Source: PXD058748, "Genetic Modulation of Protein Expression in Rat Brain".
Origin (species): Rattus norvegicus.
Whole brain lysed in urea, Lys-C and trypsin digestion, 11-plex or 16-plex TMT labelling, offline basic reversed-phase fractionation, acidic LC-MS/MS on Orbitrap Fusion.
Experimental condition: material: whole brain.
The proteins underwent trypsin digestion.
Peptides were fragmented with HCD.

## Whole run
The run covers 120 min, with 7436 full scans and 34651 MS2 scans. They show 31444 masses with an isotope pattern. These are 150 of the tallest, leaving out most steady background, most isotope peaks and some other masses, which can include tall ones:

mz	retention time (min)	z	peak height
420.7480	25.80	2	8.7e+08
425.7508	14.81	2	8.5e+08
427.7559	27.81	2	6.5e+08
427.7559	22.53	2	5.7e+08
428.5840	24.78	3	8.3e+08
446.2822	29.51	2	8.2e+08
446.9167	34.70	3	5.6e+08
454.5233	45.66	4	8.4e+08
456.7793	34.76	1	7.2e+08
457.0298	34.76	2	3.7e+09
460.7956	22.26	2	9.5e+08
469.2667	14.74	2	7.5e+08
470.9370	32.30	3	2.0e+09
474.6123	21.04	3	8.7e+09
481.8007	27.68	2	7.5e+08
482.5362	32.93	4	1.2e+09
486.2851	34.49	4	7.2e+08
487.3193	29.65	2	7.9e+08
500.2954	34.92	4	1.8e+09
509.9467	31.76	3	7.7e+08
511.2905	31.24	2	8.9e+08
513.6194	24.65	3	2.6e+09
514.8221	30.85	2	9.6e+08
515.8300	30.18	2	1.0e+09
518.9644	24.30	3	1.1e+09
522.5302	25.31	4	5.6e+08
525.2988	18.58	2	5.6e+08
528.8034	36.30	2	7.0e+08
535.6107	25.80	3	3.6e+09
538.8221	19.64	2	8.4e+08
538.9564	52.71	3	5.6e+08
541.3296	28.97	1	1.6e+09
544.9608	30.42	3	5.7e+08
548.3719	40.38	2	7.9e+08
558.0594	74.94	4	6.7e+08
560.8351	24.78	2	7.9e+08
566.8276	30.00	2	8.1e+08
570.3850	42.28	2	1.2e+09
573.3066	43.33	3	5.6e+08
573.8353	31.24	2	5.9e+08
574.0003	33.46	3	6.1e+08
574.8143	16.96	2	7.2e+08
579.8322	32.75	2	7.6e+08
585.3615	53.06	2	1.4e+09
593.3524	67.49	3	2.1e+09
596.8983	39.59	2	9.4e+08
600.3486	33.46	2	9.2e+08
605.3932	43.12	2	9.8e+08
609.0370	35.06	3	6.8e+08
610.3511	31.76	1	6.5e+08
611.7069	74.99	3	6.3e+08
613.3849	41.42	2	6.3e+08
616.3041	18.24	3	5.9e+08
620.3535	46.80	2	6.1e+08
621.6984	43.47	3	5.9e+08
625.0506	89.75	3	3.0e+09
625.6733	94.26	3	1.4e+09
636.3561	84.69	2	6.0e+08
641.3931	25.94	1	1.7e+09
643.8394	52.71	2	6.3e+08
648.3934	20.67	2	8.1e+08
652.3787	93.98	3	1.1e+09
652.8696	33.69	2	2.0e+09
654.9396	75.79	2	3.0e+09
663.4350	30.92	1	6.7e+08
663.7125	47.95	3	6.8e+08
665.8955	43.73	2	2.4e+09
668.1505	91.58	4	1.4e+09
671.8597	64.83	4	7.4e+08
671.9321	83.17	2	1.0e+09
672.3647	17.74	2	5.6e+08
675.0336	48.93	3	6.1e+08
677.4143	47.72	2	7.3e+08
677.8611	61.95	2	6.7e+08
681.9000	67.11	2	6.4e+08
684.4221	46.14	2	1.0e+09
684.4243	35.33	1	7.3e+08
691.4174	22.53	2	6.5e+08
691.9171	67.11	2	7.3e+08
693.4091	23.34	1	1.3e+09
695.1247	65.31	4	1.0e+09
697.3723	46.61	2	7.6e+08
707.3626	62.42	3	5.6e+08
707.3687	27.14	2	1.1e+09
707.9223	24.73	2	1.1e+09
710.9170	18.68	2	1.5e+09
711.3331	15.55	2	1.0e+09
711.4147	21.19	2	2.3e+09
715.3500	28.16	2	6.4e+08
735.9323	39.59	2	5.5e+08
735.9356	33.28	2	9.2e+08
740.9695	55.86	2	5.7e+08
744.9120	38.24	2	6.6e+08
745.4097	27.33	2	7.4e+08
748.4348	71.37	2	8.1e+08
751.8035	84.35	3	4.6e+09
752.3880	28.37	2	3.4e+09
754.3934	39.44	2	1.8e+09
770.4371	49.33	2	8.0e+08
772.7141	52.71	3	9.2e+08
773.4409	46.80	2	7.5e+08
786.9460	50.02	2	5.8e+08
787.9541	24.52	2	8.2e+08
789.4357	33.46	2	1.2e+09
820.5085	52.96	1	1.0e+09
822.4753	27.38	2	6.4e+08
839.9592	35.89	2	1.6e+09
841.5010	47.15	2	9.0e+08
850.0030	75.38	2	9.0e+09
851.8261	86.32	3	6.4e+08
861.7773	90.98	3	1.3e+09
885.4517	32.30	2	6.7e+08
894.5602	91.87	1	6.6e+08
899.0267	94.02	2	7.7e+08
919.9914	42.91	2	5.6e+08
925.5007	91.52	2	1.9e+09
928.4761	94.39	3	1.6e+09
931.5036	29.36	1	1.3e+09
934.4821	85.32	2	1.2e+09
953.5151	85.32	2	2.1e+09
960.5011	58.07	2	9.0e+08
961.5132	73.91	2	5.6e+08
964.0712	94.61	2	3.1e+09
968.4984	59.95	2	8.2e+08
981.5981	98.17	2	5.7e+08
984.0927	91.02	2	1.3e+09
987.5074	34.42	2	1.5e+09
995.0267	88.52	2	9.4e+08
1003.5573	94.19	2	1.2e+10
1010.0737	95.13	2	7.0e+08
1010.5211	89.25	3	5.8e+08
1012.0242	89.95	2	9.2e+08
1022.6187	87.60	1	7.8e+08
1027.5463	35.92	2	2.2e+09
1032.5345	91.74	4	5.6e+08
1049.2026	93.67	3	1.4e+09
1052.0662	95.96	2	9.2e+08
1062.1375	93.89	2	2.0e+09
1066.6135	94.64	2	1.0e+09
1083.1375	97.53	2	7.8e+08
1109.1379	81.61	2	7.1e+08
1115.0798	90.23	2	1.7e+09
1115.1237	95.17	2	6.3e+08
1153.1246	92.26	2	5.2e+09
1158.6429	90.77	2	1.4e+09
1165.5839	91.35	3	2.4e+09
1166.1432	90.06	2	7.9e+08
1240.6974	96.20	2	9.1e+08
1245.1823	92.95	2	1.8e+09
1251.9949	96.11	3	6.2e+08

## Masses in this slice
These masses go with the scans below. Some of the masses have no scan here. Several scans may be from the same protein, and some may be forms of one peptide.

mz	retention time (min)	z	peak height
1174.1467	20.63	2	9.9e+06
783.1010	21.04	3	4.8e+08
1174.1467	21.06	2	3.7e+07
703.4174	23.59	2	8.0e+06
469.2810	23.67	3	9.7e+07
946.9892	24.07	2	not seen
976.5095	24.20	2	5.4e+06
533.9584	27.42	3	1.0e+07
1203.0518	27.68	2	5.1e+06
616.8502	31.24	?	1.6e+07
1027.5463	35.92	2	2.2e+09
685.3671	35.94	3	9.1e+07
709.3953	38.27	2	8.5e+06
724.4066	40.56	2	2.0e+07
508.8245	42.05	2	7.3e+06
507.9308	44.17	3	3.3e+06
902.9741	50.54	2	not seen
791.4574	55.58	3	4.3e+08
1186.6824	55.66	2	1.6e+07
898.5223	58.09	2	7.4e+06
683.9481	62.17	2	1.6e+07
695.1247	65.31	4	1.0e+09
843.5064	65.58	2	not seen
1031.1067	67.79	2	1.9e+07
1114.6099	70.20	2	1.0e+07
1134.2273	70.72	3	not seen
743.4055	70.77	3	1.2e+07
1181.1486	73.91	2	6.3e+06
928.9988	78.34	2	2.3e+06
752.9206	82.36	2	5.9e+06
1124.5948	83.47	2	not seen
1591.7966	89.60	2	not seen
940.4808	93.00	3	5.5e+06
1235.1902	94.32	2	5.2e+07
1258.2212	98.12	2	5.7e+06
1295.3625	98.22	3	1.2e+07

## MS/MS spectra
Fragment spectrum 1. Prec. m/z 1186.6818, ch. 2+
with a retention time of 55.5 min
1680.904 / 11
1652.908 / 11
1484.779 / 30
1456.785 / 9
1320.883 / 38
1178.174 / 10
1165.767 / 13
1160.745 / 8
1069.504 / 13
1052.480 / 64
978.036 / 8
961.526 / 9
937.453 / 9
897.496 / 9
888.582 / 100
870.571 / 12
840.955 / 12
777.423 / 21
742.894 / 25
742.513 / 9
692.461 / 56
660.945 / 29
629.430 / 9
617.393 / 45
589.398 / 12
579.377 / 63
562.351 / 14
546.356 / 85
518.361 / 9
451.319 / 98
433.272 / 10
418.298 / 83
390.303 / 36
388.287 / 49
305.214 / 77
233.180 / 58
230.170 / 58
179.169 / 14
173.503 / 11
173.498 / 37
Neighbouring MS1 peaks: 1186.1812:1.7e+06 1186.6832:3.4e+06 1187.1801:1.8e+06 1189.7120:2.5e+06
Proposed sequence: [TMTpro]-LQAC[Carbamidomethyl]C[Carbamidomethyl]DK[TMTpro]PVLQK[TMTpro] (confidence 0.99)
What each peak is: 305.21 cleaved tag | 390.30 a1+ | 418.30 b1+ | 451.32 y1+ | 518.36 a2+ | 546.36 b2+ | 562.35 y2-NH3+ | 579.38 y2+ | 589.40 a3+ | 617.39 b3+ | 629.43 int K[TMTpro]PV | 660.95 y6++ | 692.46 y3+ | 742.51 int K[TMTpro]PVL | 742.89 b7++ | 777.42 b4+ | 840.96 b9++ | 888.58 y5+ | 897.50 b10++ | 937.45 b5+ | 961.53 b11++ | 978.04 y11++ | 1052.48 b6+ | 1178.17 p-NH3++ | 1320.88 y6+ | 1456.79 a7+ | 1484.78 b7+ | 1652.91 a9+ | 1680.90 b9+

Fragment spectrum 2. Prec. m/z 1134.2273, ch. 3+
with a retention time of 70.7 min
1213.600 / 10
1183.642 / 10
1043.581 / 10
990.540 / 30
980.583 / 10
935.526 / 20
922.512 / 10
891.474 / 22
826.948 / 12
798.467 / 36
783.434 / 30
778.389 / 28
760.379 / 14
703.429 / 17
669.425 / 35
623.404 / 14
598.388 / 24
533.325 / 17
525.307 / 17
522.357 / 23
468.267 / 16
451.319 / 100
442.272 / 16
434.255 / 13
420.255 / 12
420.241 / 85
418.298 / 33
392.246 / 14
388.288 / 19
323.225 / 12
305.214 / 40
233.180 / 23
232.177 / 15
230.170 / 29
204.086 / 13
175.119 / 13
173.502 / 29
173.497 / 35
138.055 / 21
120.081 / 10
Proposed sequence: [TMTpro]-DPSSSIVSTTGSGDTEQTYTFHEAFK[TMTpro] (confidence 0.90)
What each peak is: 120.08 immonium F | 305.21 cleaved tag | 392.25 a1+ | 420.24 b1+ | 451.32 y1+ | 468.27 y5++ | 598.39 y2+ | 669.43 y3+ | 760.38 b5-H2O+ | 778.39 b5+ | 798.47 y4+ | 891.47 b6+ | 935.53 y5+ | 990.54 b7+ | 1183.64 y7+

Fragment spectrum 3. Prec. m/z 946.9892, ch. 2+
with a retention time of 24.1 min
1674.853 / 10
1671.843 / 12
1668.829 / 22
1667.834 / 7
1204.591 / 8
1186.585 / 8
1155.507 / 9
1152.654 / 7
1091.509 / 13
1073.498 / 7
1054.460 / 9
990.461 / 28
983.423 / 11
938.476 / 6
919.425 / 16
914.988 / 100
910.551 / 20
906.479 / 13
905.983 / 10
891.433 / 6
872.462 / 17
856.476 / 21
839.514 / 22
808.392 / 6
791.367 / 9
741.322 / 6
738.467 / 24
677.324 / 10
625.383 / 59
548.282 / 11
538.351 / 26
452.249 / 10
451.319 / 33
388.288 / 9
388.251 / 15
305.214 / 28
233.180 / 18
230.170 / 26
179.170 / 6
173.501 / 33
Proposed sequence: [TMTpro]-M[Oxidation]C[Carbamidomethyl]ENQATISSK[TMTpro] (confidence 0.99)
What each peak is: 305.21 cleaved tag | 451.32 y1+ | 452.25 b1+ | 538.35 y2+ | 548.28 b2-CH4SO+ | 625.38 y3+ | 677.32 b3-CH4SO+ | 738.47 y4+ | 741.32 b3+ | 791.37 b4-CH4SO+ | 839.51 y5+ | 910.55 y6+ | 914.99 p-CH4SO++ | 919.43 b5-CH4SO+ | 938.48 p-NH3++ | 983.42 b5+ | 990.46 b6-CH4SO+ | 1054.46 b6+ | 1091.51 b7-CH4SO+ | 1152.65 y8+ | 1155.51 b7+ | 1204.59 b8-CH4SO+

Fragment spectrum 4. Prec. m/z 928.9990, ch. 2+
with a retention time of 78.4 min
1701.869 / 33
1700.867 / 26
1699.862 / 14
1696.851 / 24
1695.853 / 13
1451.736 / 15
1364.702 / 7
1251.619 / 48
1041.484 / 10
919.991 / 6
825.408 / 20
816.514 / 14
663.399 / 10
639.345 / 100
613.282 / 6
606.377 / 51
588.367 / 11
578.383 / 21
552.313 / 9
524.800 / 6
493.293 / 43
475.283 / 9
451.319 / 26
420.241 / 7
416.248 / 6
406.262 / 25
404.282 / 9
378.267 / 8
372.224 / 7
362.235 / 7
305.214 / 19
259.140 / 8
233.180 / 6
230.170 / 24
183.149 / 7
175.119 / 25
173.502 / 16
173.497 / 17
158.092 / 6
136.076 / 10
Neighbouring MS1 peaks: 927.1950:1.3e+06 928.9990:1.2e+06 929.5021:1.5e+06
Proposed sequence: [TMTpro]-TSLPISEADSYLTR (confidence 0.99)
What each peak is: 136.08 immonium Y | 158.09 y1-NH3+ | 175.12 y1+ | 259.14 y2-NH3+ | 305.21 cleaved tag | 372.22 y3-NH3+ | 378.27 a1+ | 406.26 b1+ | 475.28 b2-H2O+ | 493.29 b2+ | 552.31 y4+ | 578.38 a3+ | 588.37 b3-H2O+ | 606.38 b3+ | 613.28 int PISEAD | 639.35 y5+ | 816.51 b5+ | 825.41 y7+ | 919.99 p-H2O++ | 1041.48 y9+ | 1251.62 y11+ | 1364.70 y12+ | 1451.74 y13+

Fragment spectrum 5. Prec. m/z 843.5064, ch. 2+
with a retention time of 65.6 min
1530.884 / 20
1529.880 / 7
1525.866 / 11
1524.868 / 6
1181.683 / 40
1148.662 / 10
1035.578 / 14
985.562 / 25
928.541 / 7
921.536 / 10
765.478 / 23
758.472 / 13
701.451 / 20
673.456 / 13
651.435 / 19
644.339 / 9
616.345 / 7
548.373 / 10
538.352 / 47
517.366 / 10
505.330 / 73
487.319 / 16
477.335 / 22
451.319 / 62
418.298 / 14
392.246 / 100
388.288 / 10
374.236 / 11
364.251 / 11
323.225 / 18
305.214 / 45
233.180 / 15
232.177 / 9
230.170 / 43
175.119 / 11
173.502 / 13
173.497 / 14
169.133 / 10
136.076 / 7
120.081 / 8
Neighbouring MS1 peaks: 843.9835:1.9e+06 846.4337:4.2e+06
Proposed sequence: [TMTpro]-SLPVGYNISK[TMTpro] (confidence 0.99)
What each peak is: 136.08 immonium Y | 305.21 cleaved tag | 364.25 a1+ | 392.25 b1+ | 451.32 y1+ | 477.34 a2+ | 487.32 b2-H2O+ | 505.33 b2+ | 538.35 y2+ | 644.34 int PVGYNI | 651.44 y3+ | 673.46 a4+ | 701.45 b4+ | 758.47 b5+ | 765.48 y4+ | 921.54 b6+ | 928.54 y5+ | 985.56 y6+ | 1035.58 b7+ | 1148.66 b8+ | 1181.68 y8+

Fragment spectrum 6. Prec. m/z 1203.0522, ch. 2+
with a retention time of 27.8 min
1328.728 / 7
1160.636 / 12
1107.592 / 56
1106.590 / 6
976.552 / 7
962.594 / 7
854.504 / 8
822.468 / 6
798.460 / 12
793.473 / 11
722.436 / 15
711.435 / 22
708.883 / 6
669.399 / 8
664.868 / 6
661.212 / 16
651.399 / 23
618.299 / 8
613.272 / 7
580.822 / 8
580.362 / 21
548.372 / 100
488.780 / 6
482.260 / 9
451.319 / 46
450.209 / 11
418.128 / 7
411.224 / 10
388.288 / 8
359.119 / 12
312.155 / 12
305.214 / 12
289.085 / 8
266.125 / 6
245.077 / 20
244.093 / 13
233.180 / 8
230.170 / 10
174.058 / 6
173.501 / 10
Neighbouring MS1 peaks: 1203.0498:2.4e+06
Proposed sequence: [Acetyl]-MDENENSQSPAPSHQYPK[TMTpro] (confidence 0.99)
What each peak is: 174.06 b1+ | 244.09 int EN | 245.08 int DE | 266.13 int HQ | 289.09 b2+ | 305.21 cleaved tag | 359.12 int DEN | 418.13 b3+ | 450.21 int PSHQ | 451.32 y1+ | 548.37 y2+ | 613.27 int PSHQY | 618.30 int PAPSHQ | 661.21 b5+ | 664.87 y9++ | 711.44 y3+ | 822.47 y4-NH3+ | 976.55 y5+ | 1160.64 y7+ | 1328.73 y9+

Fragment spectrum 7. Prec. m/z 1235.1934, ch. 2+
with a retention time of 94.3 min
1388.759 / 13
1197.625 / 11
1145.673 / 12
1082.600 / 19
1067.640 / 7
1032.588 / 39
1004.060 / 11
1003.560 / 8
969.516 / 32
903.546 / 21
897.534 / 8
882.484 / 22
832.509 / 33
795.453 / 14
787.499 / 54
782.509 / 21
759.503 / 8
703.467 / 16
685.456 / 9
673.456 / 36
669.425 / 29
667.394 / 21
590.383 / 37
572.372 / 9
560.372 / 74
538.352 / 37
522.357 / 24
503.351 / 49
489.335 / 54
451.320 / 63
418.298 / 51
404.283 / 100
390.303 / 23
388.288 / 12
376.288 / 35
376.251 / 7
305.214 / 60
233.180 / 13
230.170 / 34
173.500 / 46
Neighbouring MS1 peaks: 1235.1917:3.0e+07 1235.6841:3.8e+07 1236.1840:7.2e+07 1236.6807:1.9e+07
Proposed sequence: [TMTpro]-LAALNPESNTSGLDIFAK[TMTpro] (confidence 0.99)
What each peak is: 305.21 cleaved tag | 390.30 a1+ | 418.30 b1+ | 451.32 y1+ | 489.34 b2+ | 522.36 y2+ | 560.37 b3+ | 669.43 y3+ | 673.46 b4+ | 759.50 a5+ | 782.51 y4+ | 787.50 b5+ | 897.53 y5+ | 1067.64 y7+
Likely interfering peptide: [TMTpro]-VVSLEAELQDISSQESK[TMTpro] (2+, m/z 1235.68): 503.35 b2+ | 538.35 y2+ | 590.38 b3+ | 667.39 y3+ | 703.47 b4+ | 795.45 y4+ | 832.51 b5+ | 882.48 y5+ | 903.55 b6+ | 969.52 y6+ | 1032.59 b7+ | 1082.60 y7+ | 1145.67 b8+ | 1197.63 y8+ | 1388.76 b10+

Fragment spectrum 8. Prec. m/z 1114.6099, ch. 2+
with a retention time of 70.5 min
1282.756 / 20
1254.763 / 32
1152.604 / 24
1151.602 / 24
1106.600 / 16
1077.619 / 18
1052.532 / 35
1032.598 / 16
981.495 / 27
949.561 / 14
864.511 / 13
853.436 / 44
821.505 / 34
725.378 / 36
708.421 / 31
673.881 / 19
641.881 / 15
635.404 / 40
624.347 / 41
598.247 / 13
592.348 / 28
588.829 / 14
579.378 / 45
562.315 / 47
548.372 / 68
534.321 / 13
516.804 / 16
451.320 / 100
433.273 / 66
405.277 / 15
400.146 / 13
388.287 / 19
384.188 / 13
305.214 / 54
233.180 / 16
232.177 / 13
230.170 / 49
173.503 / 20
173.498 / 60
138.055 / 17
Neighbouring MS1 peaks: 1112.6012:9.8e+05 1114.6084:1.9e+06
Proposed sequence: [TMTpro]-QEYQQAVQQLEQK[TMTpro] (confidence 0.99)
What each peak is: 305.21 cleaved tag | 405.28 a1+ | 433.27 b1+ | 451.32 y1+ | 534.32 a2+ | 562.32 b2+ | 579.38 y2+ | 708.42 y3+ | 725.38 b3+ | 821.51 y4+ | 853.44 b4+ | 949.56 y5+ | 981.50 b5+ | 1052.53 b6+ | 1077.62 y6+ | 1151.60 b7+ | 1152.60 b7+ iso1

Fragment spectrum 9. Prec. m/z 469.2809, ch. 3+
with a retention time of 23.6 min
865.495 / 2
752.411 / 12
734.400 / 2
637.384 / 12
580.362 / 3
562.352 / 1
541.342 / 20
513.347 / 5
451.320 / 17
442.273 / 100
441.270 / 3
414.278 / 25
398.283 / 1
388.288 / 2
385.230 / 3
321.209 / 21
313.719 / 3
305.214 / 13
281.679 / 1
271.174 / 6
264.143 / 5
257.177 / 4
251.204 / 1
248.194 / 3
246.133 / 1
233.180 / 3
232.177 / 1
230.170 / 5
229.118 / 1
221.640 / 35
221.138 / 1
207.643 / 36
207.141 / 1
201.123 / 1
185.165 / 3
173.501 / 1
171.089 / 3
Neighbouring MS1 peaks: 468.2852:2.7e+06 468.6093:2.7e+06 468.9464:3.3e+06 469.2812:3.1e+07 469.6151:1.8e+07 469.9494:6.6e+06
Proposed sequence: [TMTpro]-VHIDADK[TMTpro] (confidence 0.90) or [TMTpro]-HVIDADK[TMTpro] (confidence 0.05)
The order of two neighbouring residues is in doubt.
What each peak is for the leading candidate: 271.17 b2++ | 305.21 cleaved tag | 385.23 b4++ | 451.32 y1+ | 513.35 a2+ | 541.34 b2+ | 637.38 y3+ | 734.40 y4-H2O+ | 752.41 y4+ | 865.50 y5+

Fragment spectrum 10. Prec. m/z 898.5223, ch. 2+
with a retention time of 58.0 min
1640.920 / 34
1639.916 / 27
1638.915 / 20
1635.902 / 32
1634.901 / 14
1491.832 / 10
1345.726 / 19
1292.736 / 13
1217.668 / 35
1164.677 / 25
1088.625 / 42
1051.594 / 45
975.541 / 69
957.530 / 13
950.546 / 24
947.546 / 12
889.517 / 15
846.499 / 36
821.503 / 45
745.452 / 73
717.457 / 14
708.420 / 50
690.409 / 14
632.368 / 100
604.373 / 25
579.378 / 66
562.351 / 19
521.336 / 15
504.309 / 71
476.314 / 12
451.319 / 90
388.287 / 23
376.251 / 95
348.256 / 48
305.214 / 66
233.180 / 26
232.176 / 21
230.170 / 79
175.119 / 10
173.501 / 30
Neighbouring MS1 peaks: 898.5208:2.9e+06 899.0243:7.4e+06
Proposed sequence: [TMTpro]-AQQLTELEQK[TMTpro] (confidence 0.99)
What each peak is: 305.21 cleaved tag | 348.26 a1+ | 376.25 b1+ | 451.32 y1+ | 476.31 a2+ | 504.31 b2+ | 562.35 y2-NH3+ | 579.38 y2+ | 604.37 a3+ | 632.37 b3+ | 690.41 y3-H2O+ | 708.42 y3+ | 717.46 a4+ | 745.45 b4+ | 821.50 y4+ | 846.50 b5+ | 889.52 p-H2O++ | 947.55 a6+ | 950.55 y5+ | 957.53 b6-H2O+ | 975.54 b6+ | 1051.59 y6+ | 1088.63 b7+ | 1164.68 y7+ | 1217.67 b8+ | 1292.74 y8+ | 1345.73 b9+

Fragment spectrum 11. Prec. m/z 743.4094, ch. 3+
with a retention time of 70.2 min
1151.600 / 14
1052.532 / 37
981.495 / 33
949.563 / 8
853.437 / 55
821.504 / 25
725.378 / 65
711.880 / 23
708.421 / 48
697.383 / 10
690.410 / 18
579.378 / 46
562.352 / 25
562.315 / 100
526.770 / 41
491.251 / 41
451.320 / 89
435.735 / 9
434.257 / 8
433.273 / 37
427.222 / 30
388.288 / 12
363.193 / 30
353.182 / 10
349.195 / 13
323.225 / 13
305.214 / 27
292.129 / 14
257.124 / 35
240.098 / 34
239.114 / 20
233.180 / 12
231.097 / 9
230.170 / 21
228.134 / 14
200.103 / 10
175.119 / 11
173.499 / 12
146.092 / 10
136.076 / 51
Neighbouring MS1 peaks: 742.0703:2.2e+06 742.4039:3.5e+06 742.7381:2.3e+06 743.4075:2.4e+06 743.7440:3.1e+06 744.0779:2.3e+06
Same neutral mass as scan 8, at another charge and at about the same time. Shared peaks include scan 8's b5+, b6+, b7+, y1+, y2+, y3+, y4+ and y5+.
Proposed sequence: [TMTpro]-QEYQQAVQQLEQK[TMTpro] (confidence 0.99)
What each peak is: 136.08 immonium Y | 200.10 int QA | 228.13 int VQ | 257.12 int QQ | 292.13 int YQ | 305.21 cleaved tag | 433.27 b1+ | 451.32 y1+ | 562.32 b2+ | 562.35 y2-NH3+ | 579.38 y2+ | 690.41 y3-H2O+ | 697.38 a3+ | 708.42 y3+ | 725.38 b3+ | 821.50 y4+ | 853.44 b4+ | 949.56 y5+ | 981.50 b5+ | 1052.53 b6+ | 1151.60 b7+

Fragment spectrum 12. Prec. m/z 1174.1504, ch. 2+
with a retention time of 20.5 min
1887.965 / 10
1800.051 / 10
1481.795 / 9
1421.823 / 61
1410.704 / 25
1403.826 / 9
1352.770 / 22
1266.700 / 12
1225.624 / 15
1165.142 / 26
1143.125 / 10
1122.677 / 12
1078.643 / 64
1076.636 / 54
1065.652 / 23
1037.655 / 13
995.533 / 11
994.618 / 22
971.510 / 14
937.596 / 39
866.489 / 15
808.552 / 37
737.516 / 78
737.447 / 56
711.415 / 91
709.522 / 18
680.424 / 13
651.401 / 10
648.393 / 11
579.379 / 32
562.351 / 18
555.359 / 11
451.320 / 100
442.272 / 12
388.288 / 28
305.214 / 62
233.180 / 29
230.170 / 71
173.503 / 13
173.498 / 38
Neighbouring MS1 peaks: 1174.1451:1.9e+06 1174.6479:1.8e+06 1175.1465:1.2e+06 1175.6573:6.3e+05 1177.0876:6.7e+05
Proposed sequence: [TMTpro]-K[TMTpro]AEGAGTEEEGTQK[TMTpro] (confidence 0.99)
What each peak is: 305.21 cleaved tag | 451.32 y1+ | 562.35 y2-NH3+ | 579.38 y2+ | 680.42 y3+ | 709.52 a1+ | 737.45 y4+ | 737.52 b1+ | 808.55 b2+ | 866.49 y5+ | 937.60 b3+ | 994.62 b4+ | 995.53 y6+ | 1037.66 a5+ | 1065.65 b5+ | 1122.68 b6+ | 1165.14 p-H2O++ | 1225.62 y8+ | 1352.77 b8+ | 1410.70 y11+

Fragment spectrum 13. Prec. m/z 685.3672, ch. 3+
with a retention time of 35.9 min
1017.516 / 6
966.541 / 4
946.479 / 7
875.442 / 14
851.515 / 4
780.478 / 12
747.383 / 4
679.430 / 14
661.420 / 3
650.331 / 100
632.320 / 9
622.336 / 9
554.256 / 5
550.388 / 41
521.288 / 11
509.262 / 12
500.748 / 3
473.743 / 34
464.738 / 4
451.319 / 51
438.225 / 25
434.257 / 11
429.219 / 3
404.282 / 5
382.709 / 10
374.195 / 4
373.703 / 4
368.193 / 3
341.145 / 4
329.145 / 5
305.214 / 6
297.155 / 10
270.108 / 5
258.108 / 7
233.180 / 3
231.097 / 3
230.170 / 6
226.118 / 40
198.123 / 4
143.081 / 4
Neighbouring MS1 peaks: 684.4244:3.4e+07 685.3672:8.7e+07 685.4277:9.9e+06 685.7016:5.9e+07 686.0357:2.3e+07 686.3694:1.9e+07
Proposed sequence: [TMTpro]-ESEPQAAADATEVK[TMTpro] (confidence 0.99)
What each peak is: 143.08 int AA | 198.12 int PQ-CO | 226.12 int PQ | 231.10 int TE | 258.11 int AAD | 297.16 int PQA | 305.21 cleaved tag | 329.15 int AAAD | 368.19 int PQAA | 434.26 b1+ | 451.32 y1+ | 521.29 b2+ | 550.39 y2+ | 554.26 int PQAAAD | 622.34 a3+ | 632.32 b3-H2O+ | 650.33 b3+ | 661.42 y3-H2O+ | 679.43 y3+ | 747.38 b4+ | 780.48 y4+ | 851.52 y5+ | 875.44 b5+ | 946.48 b6+ | 966.54 y6+ | 1017.52 b7+

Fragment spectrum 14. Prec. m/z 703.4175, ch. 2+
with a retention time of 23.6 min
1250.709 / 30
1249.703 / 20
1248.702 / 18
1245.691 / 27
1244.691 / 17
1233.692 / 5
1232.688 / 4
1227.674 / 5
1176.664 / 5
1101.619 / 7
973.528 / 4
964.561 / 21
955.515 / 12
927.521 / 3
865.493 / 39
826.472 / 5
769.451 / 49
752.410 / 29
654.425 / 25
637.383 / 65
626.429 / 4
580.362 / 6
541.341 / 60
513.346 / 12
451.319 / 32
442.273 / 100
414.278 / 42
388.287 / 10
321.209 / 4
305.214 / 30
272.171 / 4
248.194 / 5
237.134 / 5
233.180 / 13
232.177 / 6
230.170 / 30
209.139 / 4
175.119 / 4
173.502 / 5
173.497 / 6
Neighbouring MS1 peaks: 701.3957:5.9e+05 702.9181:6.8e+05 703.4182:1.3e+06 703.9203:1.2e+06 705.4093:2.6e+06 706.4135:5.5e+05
Proposed sequence: [TMTpro]-HVIDADK[TMTpro] (confidence 0.40) or [TMTpro]-VHIDADK[TMTpro] (confidence 0.30)
The order of two neighbouring residues is in doubt.
What each peak is for the leading candidate: 305.21 cleaved tag | 414.28 a1+ | 442.27 b1+ | 451.32 y1+ | 513.35 a2+ | 541.34 b2+ | 626.43 a3+ | 637.38 y3+ | 654.43 b3+ | 752.41 y4+ | 769.45 b4+ | 865.49 y5+ | 927.52 a6+ | 955.52 b6+ | 964.56 y6+

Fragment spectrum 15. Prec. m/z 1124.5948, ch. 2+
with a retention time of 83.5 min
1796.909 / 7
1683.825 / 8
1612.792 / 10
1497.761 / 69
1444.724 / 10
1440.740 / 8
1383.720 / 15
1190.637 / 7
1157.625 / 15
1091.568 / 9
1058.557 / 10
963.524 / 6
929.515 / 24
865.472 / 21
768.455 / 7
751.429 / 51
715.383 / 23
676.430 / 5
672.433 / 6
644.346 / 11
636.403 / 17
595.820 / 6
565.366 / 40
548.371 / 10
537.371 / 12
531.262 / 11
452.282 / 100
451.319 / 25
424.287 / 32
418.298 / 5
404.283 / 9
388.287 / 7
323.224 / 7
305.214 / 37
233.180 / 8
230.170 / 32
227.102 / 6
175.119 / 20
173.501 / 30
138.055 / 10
Proposed sequence: [TMTpro]-FIADGGPEVETIALQNNR (confidence 0.99)
What each peak is: 175.12 y1+ | 227.10 int PE | 305.21 cleaved tag | 424.29 a1+ | 452.28 b1+ | 531.26 y4+ | 537.37 a2+ | 565.37 b2+ | 636.40 b3+ | 644.35 y5+ | 715.38 y6+ | 751.43 b4+ | 865.47 b6+ | 929.52 y8+ | 1058.56 y9+ | 1091.57 b8+ | 1157.63 y10+ | 1190.64 b9+ | 1383.72 y12+ | 1440.74 y13+ | 1497.76 y14+ | 1612.79 y15+ | 1683.83 y16+ | 1796.91 y17+

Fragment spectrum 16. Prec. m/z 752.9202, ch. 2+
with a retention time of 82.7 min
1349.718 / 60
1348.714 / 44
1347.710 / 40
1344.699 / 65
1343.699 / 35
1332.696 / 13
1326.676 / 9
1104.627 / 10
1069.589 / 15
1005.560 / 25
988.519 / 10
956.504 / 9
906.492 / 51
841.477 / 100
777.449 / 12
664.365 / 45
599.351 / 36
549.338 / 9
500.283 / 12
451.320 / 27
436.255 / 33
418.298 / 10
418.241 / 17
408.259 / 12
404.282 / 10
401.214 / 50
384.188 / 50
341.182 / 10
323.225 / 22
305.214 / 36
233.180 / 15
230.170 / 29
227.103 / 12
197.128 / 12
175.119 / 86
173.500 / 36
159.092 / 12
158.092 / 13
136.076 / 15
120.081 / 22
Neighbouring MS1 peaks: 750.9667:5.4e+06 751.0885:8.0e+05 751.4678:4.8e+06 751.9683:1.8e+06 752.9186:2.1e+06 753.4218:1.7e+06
Proposed sequence: [TMTpro]-MLDLEVVPER (confidence 0.99)
What each peak is: 158.09 y1-NH3+ | 175.12 y1+ | 197.13 int VP | 227.10 int PE | 305.21 cleaved tag | 384.19 y3-NH3+ | 401.21 y3+ | 408.26 a1+ | 436.26 b1+ | 500.28 y4+ | 549.34 b2+ | 599.35 y5+ | 664.37 b3+ | 777.45 b4+ | 841.48 y7+ | 906.49 b5+ | 956.50 y8+ | 1005.56 b6+ | 1069.59 y9+ | 1104.63 b7+

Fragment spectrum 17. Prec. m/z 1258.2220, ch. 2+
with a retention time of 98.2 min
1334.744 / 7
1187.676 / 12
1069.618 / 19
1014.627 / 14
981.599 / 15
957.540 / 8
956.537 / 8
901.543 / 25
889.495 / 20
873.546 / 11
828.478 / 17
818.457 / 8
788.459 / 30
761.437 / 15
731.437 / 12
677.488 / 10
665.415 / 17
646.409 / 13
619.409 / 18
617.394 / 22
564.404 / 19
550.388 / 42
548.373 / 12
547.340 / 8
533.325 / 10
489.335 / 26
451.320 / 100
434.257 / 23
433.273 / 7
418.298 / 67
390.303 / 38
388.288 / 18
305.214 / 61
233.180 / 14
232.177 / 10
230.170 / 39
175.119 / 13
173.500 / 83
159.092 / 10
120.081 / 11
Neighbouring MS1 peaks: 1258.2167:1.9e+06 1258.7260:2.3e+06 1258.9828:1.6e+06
Proposed sequence: [TMTpro]-IAQNGILGDFIIQYDVK[TMTpro] (confidence 0.99)
What each peak is: 120.08 immonium F | 305.21 cleaved tag | 390.30 a1+ | 418.30 b1+ | 451.32 y1+ | 489.34 b2+ | 550.39 y2+ | 617.39 b3+ | 665.42 y3+ | 731.44 b4+ | 788.46 b5+ | 828.48 y4+ | 873.55 a6+ | 901.54 b6+ | 956.54 y5+ | 957.54 y5+ iso1 | 1014.63 b7+ | 1069.62 y6+

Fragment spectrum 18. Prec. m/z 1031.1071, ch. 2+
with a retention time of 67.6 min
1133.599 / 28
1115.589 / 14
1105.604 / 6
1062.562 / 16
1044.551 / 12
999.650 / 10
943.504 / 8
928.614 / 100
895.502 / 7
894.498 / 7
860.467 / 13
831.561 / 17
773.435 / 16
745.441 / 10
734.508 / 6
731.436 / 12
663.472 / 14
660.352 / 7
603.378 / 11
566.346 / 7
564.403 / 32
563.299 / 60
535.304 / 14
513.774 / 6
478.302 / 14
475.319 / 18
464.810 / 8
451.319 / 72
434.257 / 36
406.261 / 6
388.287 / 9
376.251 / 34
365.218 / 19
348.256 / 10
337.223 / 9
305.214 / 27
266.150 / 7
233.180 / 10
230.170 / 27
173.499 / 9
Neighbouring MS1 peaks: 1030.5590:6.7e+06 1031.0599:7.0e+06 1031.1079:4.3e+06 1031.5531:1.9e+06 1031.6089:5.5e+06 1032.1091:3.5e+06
Proposed sequence: [TMTpro]-EEPLSTTAPPAVIK[TMTpro] (confidence 0.99)
What each peak is: 266.15 int APP | 305.21 cleaved tag | 365.22 int PPAV | 406.26 a1+ | 434.26 b1+ | 451.32 y1+ | 478.30 int PPAVI | 535.30 a2+ | 563.30 b2+ | 564.40 y2+ | 660.35 b3+ | 663.47 y3+ | 734.51 y4+ | 745.44 a4+ | 773.44 b4+ | 831.56 y5+ | 860.47 b5+ | 928.61 y6+ | 943.50 b6-H2O+ | 999.65 y7+ | 1044.55 b7-H2O+ | 1062.56 b7+ | 1105.60 a8+ | 1115.59 b8-H2O+ | 1133.60 b8+

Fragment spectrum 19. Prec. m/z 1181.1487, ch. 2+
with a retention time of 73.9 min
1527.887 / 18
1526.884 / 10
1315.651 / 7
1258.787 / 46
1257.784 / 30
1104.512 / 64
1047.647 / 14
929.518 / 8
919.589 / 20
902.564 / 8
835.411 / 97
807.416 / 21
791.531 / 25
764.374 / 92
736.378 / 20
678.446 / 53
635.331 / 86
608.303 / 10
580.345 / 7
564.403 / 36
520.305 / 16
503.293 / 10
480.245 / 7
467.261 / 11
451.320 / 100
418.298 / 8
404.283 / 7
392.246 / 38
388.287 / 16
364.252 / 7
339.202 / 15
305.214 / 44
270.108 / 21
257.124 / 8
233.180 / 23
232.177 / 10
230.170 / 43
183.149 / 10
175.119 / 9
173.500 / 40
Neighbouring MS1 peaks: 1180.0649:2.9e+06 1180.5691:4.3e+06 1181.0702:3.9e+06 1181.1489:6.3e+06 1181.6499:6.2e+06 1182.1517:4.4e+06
Proposed sequence: [TMTpro]-SQDEAPGDPIQQLNLK[TMTpro] (confidence 0.99)
What each peak is: 257.12 int QQ | 270.11 int PGD | 305.21 cleaved tag | 339.20 int PIQ | 364.25 a1+ | 392.25 b1+ | 451.32 y1+ | 467.26 int PIQQ | 480.25 int PGDPI | 520.31 b2+ | 564.40 y2+ | 580.35 int PIQQL | 608.30 int PGDPIQ | 635.33 b3+ | 678.45 y3+ | 736.38 a4+ | 764.37 b4+ | 791.53 y4+ | 807.42 a5+ | 835.41 b5+ | 902.56 y5-NH3+ | 919.59 y5+ | 1047.65 y6+ | 1104.51 b8+ | 1257.78 y8+ | 1258.79 y8+ iso1 | 1526.88 y11+ | 1527.89 y11+ iso1

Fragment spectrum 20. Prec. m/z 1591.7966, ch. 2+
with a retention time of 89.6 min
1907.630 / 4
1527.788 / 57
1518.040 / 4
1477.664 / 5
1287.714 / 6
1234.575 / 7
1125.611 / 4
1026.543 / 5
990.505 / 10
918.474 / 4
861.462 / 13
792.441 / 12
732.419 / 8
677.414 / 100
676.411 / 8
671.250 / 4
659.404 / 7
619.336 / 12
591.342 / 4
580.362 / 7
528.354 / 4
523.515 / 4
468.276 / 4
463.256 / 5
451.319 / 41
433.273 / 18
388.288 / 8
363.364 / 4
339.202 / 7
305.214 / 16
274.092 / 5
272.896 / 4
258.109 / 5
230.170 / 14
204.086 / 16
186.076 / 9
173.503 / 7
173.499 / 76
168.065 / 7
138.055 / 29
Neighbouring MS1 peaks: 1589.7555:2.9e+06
Proposed sequence: [TMTpro]-QGELEEEDENLPIQEVSFDPEK[TMTpro] (confidence 0.99)
What each peak is: 258.11 int QE | 305.21 cleaved tag | 339.20 int PIQ | 433.27 b1+ | 451.32 y1+ | 580.36 y2+ | 591.34 a3+ | 619.34 b3+ | 659.40 y3-H2O+ | 677.41 y3+ | 732.42 b4+ | 792.44 y4+ | 861.46 b5+ | 990.51 b6+ | 1026.54 y6+ | 1125.61 y7+ | 1234.58 b8+ | 1477.66 b10+

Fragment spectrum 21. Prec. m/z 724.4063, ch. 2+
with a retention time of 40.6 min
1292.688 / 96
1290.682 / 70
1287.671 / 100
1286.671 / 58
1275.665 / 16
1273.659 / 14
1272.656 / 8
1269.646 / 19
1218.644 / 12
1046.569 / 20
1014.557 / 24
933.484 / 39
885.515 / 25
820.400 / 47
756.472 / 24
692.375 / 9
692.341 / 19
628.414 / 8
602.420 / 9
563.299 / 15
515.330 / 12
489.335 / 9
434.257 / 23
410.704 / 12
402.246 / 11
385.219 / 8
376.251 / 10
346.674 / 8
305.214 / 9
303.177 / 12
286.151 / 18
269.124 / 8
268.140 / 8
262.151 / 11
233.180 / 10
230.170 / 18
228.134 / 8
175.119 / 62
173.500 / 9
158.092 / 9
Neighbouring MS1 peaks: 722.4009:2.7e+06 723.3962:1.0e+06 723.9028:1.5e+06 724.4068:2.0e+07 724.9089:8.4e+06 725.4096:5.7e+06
Proposed sequence: [TMTpro]-EEEQLLVQR (confidence 0.99)
What each peak is: 158.09 y1-NH3+ | 175.12 y1+ | 228.13 int VQ | 286.15 y2-NH3+ | 303.18 y2+ | 305.21 cleaved tag | 385.22 y3-NH3+ | 402.25 y3+ | 434.26 b1+ | 515.33 y4+ | 563.30 b2+ | 628.41 y5+ | 692.34 b3+ | 756.47 y6+ | 820.40 b4+ | 885.52 y7+ | 933.48 b5+ | 1014.56 y8+ | 1046.57 b6+

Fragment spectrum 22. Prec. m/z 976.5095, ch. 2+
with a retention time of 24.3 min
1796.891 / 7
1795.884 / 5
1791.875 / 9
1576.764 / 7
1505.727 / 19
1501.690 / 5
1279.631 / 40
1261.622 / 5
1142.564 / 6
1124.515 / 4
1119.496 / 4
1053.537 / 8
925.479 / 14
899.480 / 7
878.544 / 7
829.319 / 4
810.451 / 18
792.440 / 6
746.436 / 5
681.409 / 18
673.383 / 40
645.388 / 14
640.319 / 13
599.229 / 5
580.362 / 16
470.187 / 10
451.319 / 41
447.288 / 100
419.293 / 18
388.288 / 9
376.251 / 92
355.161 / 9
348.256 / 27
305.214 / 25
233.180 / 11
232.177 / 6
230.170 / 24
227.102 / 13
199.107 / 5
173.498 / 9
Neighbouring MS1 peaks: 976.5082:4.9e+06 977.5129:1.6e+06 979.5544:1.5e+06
Proposed sequence: [TMTpro]-AAPEPEQDETEK[TMTpro] (confidence 0.99)
What each peak is: 199.11 int PE-CO | 227.10 int PE | 305.21 cleaved tag | 348.26 a1+ | 355.16 int PEQ | 376.25 b1+ | 419.29 a2+ | 447.29 b2+ | 451.32 y1+ | 470.19 int PEQD | 580.36 y2+ | 599.23 int PEQDE | 640.32 y8++ | 645.39 a4+ | 673.38 b4+ | 681.41 y3+ | 792.44 y4-H2O+ | 810.45 y4+ | 899.48 b6+ | 925.48 y5+ | 1053.54 y6+ | 1142.56 b8+ | 1261.62 y8-H2O+ | 1279.63 y8+ | 1501.69 b11+ | 1505.73 y10+ | 1576.76 y11+

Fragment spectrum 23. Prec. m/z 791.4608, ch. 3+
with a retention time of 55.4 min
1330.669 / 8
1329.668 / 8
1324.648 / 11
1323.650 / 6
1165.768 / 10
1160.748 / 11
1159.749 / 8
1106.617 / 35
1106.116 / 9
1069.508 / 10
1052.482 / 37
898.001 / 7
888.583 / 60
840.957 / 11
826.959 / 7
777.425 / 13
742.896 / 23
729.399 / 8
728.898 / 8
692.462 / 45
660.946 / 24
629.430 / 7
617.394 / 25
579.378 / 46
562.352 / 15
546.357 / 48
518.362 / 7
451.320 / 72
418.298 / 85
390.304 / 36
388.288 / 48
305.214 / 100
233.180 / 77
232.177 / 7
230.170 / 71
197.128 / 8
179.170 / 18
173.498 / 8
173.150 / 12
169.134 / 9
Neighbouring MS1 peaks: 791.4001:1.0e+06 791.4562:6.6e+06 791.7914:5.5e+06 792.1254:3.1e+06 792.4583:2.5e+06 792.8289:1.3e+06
Same neutral mass as scan 1, at another charge and at about the same time. Shared peaks include that scan's b6+, b7++, b9++, y1+, y2+, y3+, y5+ and y6++.
Proposed sequence: [TMTpro]-LQAC[Carbamidomethyl]C[Carbamidomethyl]DK[TMTpro]PVLQK[TMTpro] (confidence 0.99)
What each peak is: 169.13 int PV-CO | 197.13 int PV | 305.21 cleaved tag | 390.30 a1+ | 418.30 b1+ | 451.32 y1+ | 518.36 a2+ | 546.36 b2+ | 562.35 y2-NH3+ | 579.38 y2+ | 617.39 b3+ | 629.43 int K[TMTpro]PV | 660.95 y6++ | 692.46 y3+ | 742.90 b7++ | 777.43 b4+ | 840.96 b9++ | 888.58 y5+ | 1052.48 b6+

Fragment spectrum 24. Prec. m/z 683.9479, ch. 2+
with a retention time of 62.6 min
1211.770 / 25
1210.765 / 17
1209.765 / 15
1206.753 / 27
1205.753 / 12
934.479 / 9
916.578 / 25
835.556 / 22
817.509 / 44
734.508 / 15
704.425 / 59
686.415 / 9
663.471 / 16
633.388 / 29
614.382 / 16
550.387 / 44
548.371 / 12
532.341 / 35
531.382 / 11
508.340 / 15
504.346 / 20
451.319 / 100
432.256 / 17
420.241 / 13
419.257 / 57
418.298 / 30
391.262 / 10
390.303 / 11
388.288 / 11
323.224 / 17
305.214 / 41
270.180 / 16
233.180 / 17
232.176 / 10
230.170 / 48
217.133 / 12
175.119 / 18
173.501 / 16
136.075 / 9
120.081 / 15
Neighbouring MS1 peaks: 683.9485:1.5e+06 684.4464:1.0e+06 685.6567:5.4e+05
Proposed sequence: [TMTpro]-NITAIVK[TMTpro] (confidence 0.99)
What each peak is: 305.21 cleaved tag | 391.26 a1+ | 419.26 b1+ | 451.32 y1+ | 504.35 a2+ | 532.34 b2+ | 550.39 y2+ | 633.39 b3+ | 663.47 y3+ | 686.42 b4-H2O+ | 704.43 b4+ | 734.51 y4+ | 817.51 b5+ | 835.56 y5+ | 916.58 b6+

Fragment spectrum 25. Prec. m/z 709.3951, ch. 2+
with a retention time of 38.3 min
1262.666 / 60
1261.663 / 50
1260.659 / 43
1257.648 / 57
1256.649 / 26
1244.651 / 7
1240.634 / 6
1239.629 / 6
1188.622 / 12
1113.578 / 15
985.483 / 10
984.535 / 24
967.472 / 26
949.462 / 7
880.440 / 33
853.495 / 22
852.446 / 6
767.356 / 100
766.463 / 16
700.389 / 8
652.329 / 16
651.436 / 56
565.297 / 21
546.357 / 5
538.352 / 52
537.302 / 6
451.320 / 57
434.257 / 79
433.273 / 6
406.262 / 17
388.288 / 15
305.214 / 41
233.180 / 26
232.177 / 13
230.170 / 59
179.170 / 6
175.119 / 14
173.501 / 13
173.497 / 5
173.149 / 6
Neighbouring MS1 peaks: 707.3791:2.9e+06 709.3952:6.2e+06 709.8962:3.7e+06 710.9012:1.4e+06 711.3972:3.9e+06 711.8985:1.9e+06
Proposed sequence: [TMTpro]-EMSDLSK[TMTpro] (confidence 0.99)
What each peak is: 305.21 cleaved tag | 406.26 a1+ | 434.26 b1+ | 451.32 y1+ | 537.30 a2+ | 538.35 y2+ | 565.30 b2+ | 651.44 y3+ | 652.33 b3+ | 700.39 p-H2O++ | 766.46 y4+ | 767.36 b4+ | 852.45 a5+ | 853.50 y5+ | 880.44 b5+ | 949.46 b6-H2O+ | 967.47 b6+ | 984.54 y6+

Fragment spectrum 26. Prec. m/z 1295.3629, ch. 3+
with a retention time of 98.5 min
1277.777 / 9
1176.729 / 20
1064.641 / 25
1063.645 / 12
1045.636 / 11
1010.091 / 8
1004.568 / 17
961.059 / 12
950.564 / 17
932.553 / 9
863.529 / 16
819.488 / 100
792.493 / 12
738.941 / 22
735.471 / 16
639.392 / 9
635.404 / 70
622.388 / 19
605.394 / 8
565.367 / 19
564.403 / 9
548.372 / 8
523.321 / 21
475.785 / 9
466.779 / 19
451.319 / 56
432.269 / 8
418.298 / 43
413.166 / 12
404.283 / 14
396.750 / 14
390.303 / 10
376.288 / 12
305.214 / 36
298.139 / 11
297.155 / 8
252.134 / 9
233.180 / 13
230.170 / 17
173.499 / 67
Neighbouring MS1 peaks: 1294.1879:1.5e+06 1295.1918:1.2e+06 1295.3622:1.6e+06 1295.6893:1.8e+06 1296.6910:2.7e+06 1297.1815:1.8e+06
Proposed sequence: [TMTpro]-LFGLGASLLTQASTLM[Oxidation]SVQPEADTQGQPSPSK[TMTpro] (confidence 0.90)
What each peak is: 298.14 int PEA | 305.21 cleaved tag | 390.30 a1+ | 413.17 int PEAD | 418.30 b1+ | 451.32 y1+ | 565.37 b2+ | 622.39 b3+ | 635.40 y3+ | 735.47 b4+ | 792.49 b5+ | 819.49 y5+ | 863.53 b6+ | 932.55 b7-H2O+ | 950.56 b7+ | 1004.57 y7+ | 1045.64 b8-H2O+ | 1063.65 b8+ | 1176.73 b9+ | 1277.78 b10+

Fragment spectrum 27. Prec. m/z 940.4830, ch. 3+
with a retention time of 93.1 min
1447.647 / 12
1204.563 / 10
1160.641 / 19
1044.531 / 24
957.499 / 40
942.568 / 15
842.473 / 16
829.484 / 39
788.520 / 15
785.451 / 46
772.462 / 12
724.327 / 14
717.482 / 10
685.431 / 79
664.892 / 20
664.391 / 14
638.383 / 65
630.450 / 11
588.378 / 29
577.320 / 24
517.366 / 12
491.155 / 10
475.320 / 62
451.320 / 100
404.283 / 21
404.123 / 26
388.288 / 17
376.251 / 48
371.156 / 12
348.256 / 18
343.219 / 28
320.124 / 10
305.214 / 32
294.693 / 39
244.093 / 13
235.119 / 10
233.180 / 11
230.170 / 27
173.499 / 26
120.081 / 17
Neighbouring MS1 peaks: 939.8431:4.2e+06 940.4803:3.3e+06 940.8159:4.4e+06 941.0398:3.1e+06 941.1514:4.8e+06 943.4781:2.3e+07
Proposed sequence: [TMTpro]-AVYFGDSC[Carbamidomethyl]QDVLSMLGSPHK[TMTpro] (confidence 0.99)
What each peak is: 120.08 immonium F | 235.12 int PH | 244.09 int QD | 294.69 y2++ | 305.21 cleaved tag | 320.12 int FGD | 343.22 y3++ | 348.26 a1+ | 376.25 b1+ | 404.12 int C[Carbamidomethyl]QD | 451.32 y1+ | 475.32 b2+ | 491.16 int DSC[Carbamidomethyl]Q | 588.38 y2+ | 638.38 b3+ | 685.43 y3+ | 772.46 y4+ | 785.45 b4+ | 829.48 y5+ | 842.47 b5+ | 942.57 y6+ | 957.50 b6+ | 1044.53 b7+ | 1160.64 y8+ | 1204.56 b8+ | 1447.65 b10+

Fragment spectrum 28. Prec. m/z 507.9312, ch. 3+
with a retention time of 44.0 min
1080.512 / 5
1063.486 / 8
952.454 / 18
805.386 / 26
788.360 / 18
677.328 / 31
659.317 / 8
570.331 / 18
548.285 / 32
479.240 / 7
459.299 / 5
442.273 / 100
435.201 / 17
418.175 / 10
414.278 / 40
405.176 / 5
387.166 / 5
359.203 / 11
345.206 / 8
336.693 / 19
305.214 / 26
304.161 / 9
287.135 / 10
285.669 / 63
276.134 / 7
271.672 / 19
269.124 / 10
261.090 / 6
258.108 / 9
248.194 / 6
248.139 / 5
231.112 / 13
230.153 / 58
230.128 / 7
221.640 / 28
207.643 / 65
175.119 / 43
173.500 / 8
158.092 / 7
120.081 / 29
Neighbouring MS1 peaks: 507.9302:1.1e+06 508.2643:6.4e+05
Proposed sequence: [TMTpro]-HQFQELMER (confidence 0.99)
What each peak is: 120.08 immonium F | 158.09 y1-NH3+ | 175.12 y1+ | 221.64 b1++ | 248.14 int QF-CO | 258.11 int QE | 261.09 int ME | 276.13 int QF | 285.67 b2++ | 287.14 y2-NH3+ | 304.16 y2+ | 305.21 cleaved tag | 359.20 b3++ | 387.17 int FQE-H2O | 405.18 int FQE | 414.28 a1+ | 418.18 y3-NH3+ | 435.20 y3+ | 442.27 b1+ | 479.24 b5-NH3++ | 548.29 y4+ | 570.33 b2+ | 659.32 y5-H2O+ | 677.33 y5+ | 788.36 y6-NH3+ | 805.39 y6+ | 952.45 y7+ | 1063.49 y8-NH3+ | 1080.51 y8+

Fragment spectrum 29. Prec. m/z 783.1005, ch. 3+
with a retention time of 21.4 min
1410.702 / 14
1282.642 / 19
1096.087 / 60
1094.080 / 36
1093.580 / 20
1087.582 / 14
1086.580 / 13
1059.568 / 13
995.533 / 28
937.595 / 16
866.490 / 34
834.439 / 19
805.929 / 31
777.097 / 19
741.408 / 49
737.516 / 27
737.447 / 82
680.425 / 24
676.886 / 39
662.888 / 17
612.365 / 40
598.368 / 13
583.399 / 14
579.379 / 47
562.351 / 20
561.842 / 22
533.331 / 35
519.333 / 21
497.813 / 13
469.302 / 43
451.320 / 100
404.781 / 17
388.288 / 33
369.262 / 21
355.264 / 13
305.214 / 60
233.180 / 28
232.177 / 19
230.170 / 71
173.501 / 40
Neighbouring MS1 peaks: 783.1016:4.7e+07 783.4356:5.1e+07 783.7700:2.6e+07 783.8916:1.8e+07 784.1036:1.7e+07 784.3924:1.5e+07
Same neutral mass as scan 12, at another charge. Recurring here: that scan's b3+, y1+, y2+, y3+, y4+, y5+, y6+ and y11+.
Proposed sequence: [TMTpro]-K[TMTpro]AEGAGTEEEGTQK[TMTpro] (confidence 0.99)
What each peak is: 305.21 cleaved tag | 369.26 b1++ | 404.78 b2++ | 451.32 y1+ | 469.30 b3++ | 497.81 b4++ | 533.33 b5++ | 561.84 b6++ | 562.35 y2-NH3+ | 579.38 y2+ | 612.37 b7++ | 676.89 b8++ | 680.43 y3+ | 737.45 y4+ | 737.52 b1+ | 741.41 b9++ | 777.10 p-H2O+++ | 805.93 b10++ | 834.44 b11++ | 866.49 y5+ | 937.60 b3+ | 995.53 y6+ | 1282.64 y9+ | 1410.70 y11+

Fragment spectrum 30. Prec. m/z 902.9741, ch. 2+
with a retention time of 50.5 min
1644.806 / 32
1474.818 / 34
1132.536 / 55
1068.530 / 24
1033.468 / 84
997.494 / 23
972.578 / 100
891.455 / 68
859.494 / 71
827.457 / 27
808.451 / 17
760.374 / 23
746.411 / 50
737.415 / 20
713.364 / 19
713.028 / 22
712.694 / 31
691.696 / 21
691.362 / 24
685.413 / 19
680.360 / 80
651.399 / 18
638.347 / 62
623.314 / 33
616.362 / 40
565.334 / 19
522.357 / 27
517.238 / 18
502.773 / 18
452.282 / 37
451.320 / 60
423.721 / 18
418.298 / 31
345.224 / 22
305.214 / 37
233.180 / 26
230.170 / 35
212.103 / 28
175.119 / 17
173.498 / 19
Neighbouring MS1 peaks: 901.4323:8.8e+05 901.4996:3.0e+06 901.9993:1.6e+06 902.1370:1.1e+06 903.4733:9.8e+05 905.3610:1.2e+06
Proposed sequence: [TMTpro]-FADVAGC[Carbamidomethyl]EEAK[TMTpro] (confidence 0.99)
What each peak is: 305.21 cleaved tag | 451.32 y1+ | 452.28 b1+ | 522.36 y2+ | 638.35 b3+ | 651.40 y3+ | 737.42 b4+ | 808.45 b5+ | 997.49 y6+ | 1068.53 y7+

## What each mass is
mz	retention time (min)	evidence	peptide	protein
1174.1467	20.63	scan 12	[TMTpro]-K[TMTpro]AEGAGTEEEGTQK[TMTpro]	Basp1
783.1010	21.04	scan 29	[TMTpro]-K[TMTpro]AEGAGTEEEGTQK[TMTpro]	Basp1
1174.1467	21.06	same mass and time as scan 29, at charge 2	[TMTpro]-K[TMTpro]AEGAGTEEEGTQK[TMTpro]	Basp1
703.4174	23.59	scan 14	[TMTpro]-HVIDADK[TMTpro] (only a guess)	-
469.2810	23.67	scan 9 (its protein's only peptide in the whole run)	[TMTpro]-VHIDADK[TMTpro]	Cenpf (rests on one peptide)
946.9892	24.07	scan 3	[TMTpro]-M[Oxidation]C[Carbamidomethyl]ENQATISSK[TMTpro]	Alb
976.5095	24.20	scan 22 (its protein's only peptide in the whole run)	[TMTpro]-AAPEPEQDETEK[TMTpro]	Sipa1 (rests on one peptide)
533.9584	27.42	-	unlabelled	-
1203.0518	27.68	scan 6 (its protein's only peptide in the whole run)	[Acetyl]-MDENENSQSPAPSHQYPK[TMTpro]	Napepld (rests on one peptide)
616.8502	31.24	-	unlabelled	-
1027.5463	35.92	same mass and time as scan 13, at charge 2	[TMTpro]-ESEPQAAADATEVK[TMTpro]	Basp1
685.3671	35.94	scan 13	[TMTpro]-ESEPQAAADATEVK[TMTpro]	Basp1
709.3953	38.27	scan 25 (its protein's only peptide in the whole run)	[TMTpro]-EMSDLSK[TMTpro]	Naa35 (rests on one peptide)
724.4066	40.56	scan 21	[TMTpro]-EEEQLLVQR	Bsn
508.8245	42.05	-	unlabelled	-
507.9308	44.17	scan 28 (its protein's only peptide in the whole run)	[TMTpro]-HQFQELMER	Mprip (rests on one peptide)
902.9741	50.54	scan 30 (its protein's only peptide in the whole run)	[TMTpro]-FADVAGC[Carbamidomethyl]EEAK[TMTpro]	Afg3l1 (rests on one peptide)
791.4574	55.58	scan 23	[TMTpro]-LQAC[Carbamidomethyl]C[Carbamidomethyl]DK[TMTpro]PVLQK[TMTpro]	Alb
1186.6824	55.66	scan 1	[TMTpro]-LQAC[Carbamidomethyl]C[Carbamidomethyl]DK[TMTpro]PVLQK[TMTpro]	Alb
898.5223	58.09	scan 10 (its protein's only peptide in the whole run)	[TMTpro]-AQQLTELEQK[TMTpro]	Luzp2 (rests on one peptide)
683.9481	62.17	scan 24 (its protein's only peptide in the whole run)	[TMTpro]-NITAIVK[TMTpro]	Fam81a (rests on one peptide)
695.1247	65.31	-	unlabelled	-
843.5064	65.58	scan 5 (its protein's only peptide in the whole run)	[TMTpro]-SLPVGYNISK[TMTpro]	Polr3c (rests on one peptide)
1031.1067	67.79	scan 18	[TMTpro]-EEPLSTTAPPAVIK[TMTpro]	Bsn
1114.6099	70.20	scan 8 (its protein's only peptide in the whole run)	[TMTpro]-QEYQQAVQQLEQK[TMTpro]	Nucb2 (rests on one peptide)
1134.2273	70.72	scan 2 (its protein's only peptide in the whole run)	[TMTpro]-DPSSSIVSTTGSGDTEQTYTFHEAFK[TMTpro]	Tmem72 (rests on one peptide)
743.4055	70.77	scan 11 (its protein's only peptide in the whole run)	[TMTpro]-QEYQQAVQQLEQK[TMTpro]	Nucb2 (rests on one peptide)
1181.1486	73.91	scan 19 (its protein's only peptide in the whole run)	[TMTpro]-SQDEAPGDPIQQLNLK[TMTpro]	Fermt3 (rests on one peptide)
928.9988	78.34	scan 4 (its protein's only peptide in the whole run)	[TMTpro]-TSLPISEADSYLTR	Sema4f (rests on one peptide)
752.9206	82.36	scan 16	[TMTpro]-MLDLEVVPER	Phaf1
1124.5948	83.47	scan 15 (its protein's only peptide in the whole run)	[TMTpro]-FIADGGPEVETIALQNNR	Sugp1 (rests on one peptide)
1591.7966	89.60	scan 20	[TMTpro]-QGELEEEDENLPIQEVSFDPEK[TMTpro]	Herc1
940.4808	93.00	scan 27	[TMTpro]-AVYFGDSC[Carbamidomethyl]QDVLSMLGSPHK[TMTpro]	Phaf1
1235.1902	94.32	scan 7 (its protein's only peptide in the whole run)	[TMTpro]-LAALNPESNTSGLDIFAK[TMTpro]	Clic1 (rests on one peptide)
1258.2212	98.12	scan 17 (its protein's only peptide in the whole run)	[TMTpro]-IAQNGILGDFIIQYDVK[TMTpro]	Itih5 (rests on one peptide)
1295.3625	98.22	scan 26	[TMTpro]-LFGLGASLLTQASTLM[Oxidation]SVQPEADTQGQPSPSK[TMTpro]	Bsn

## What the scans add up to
- Scans 1, 3 and 23: 2 peptides of Albumin (Alb, P02770). These scans cover residues 288-310 of its 608 residues.
- Scans 12, 13 and 29: 2 peptides of Brain abundant, membrane attached signal protein 1 (Basp1, A0ABK0LPS0). These scans cover residues 25-52 of its 221 residues.
- Scans 16 and 27: 2 peptides of Phagosome assembly factor 1 (Phaf1, O08654). These scans cover residues 1-10 and 238-257 of its 422 residues.
- Scans 18, 21 and 26: 3 peptides of Protein bassoon (Bsn, O88778). These scans cover residues 347-378, 2301-2314 and 2400-2408 of its 3938 residues.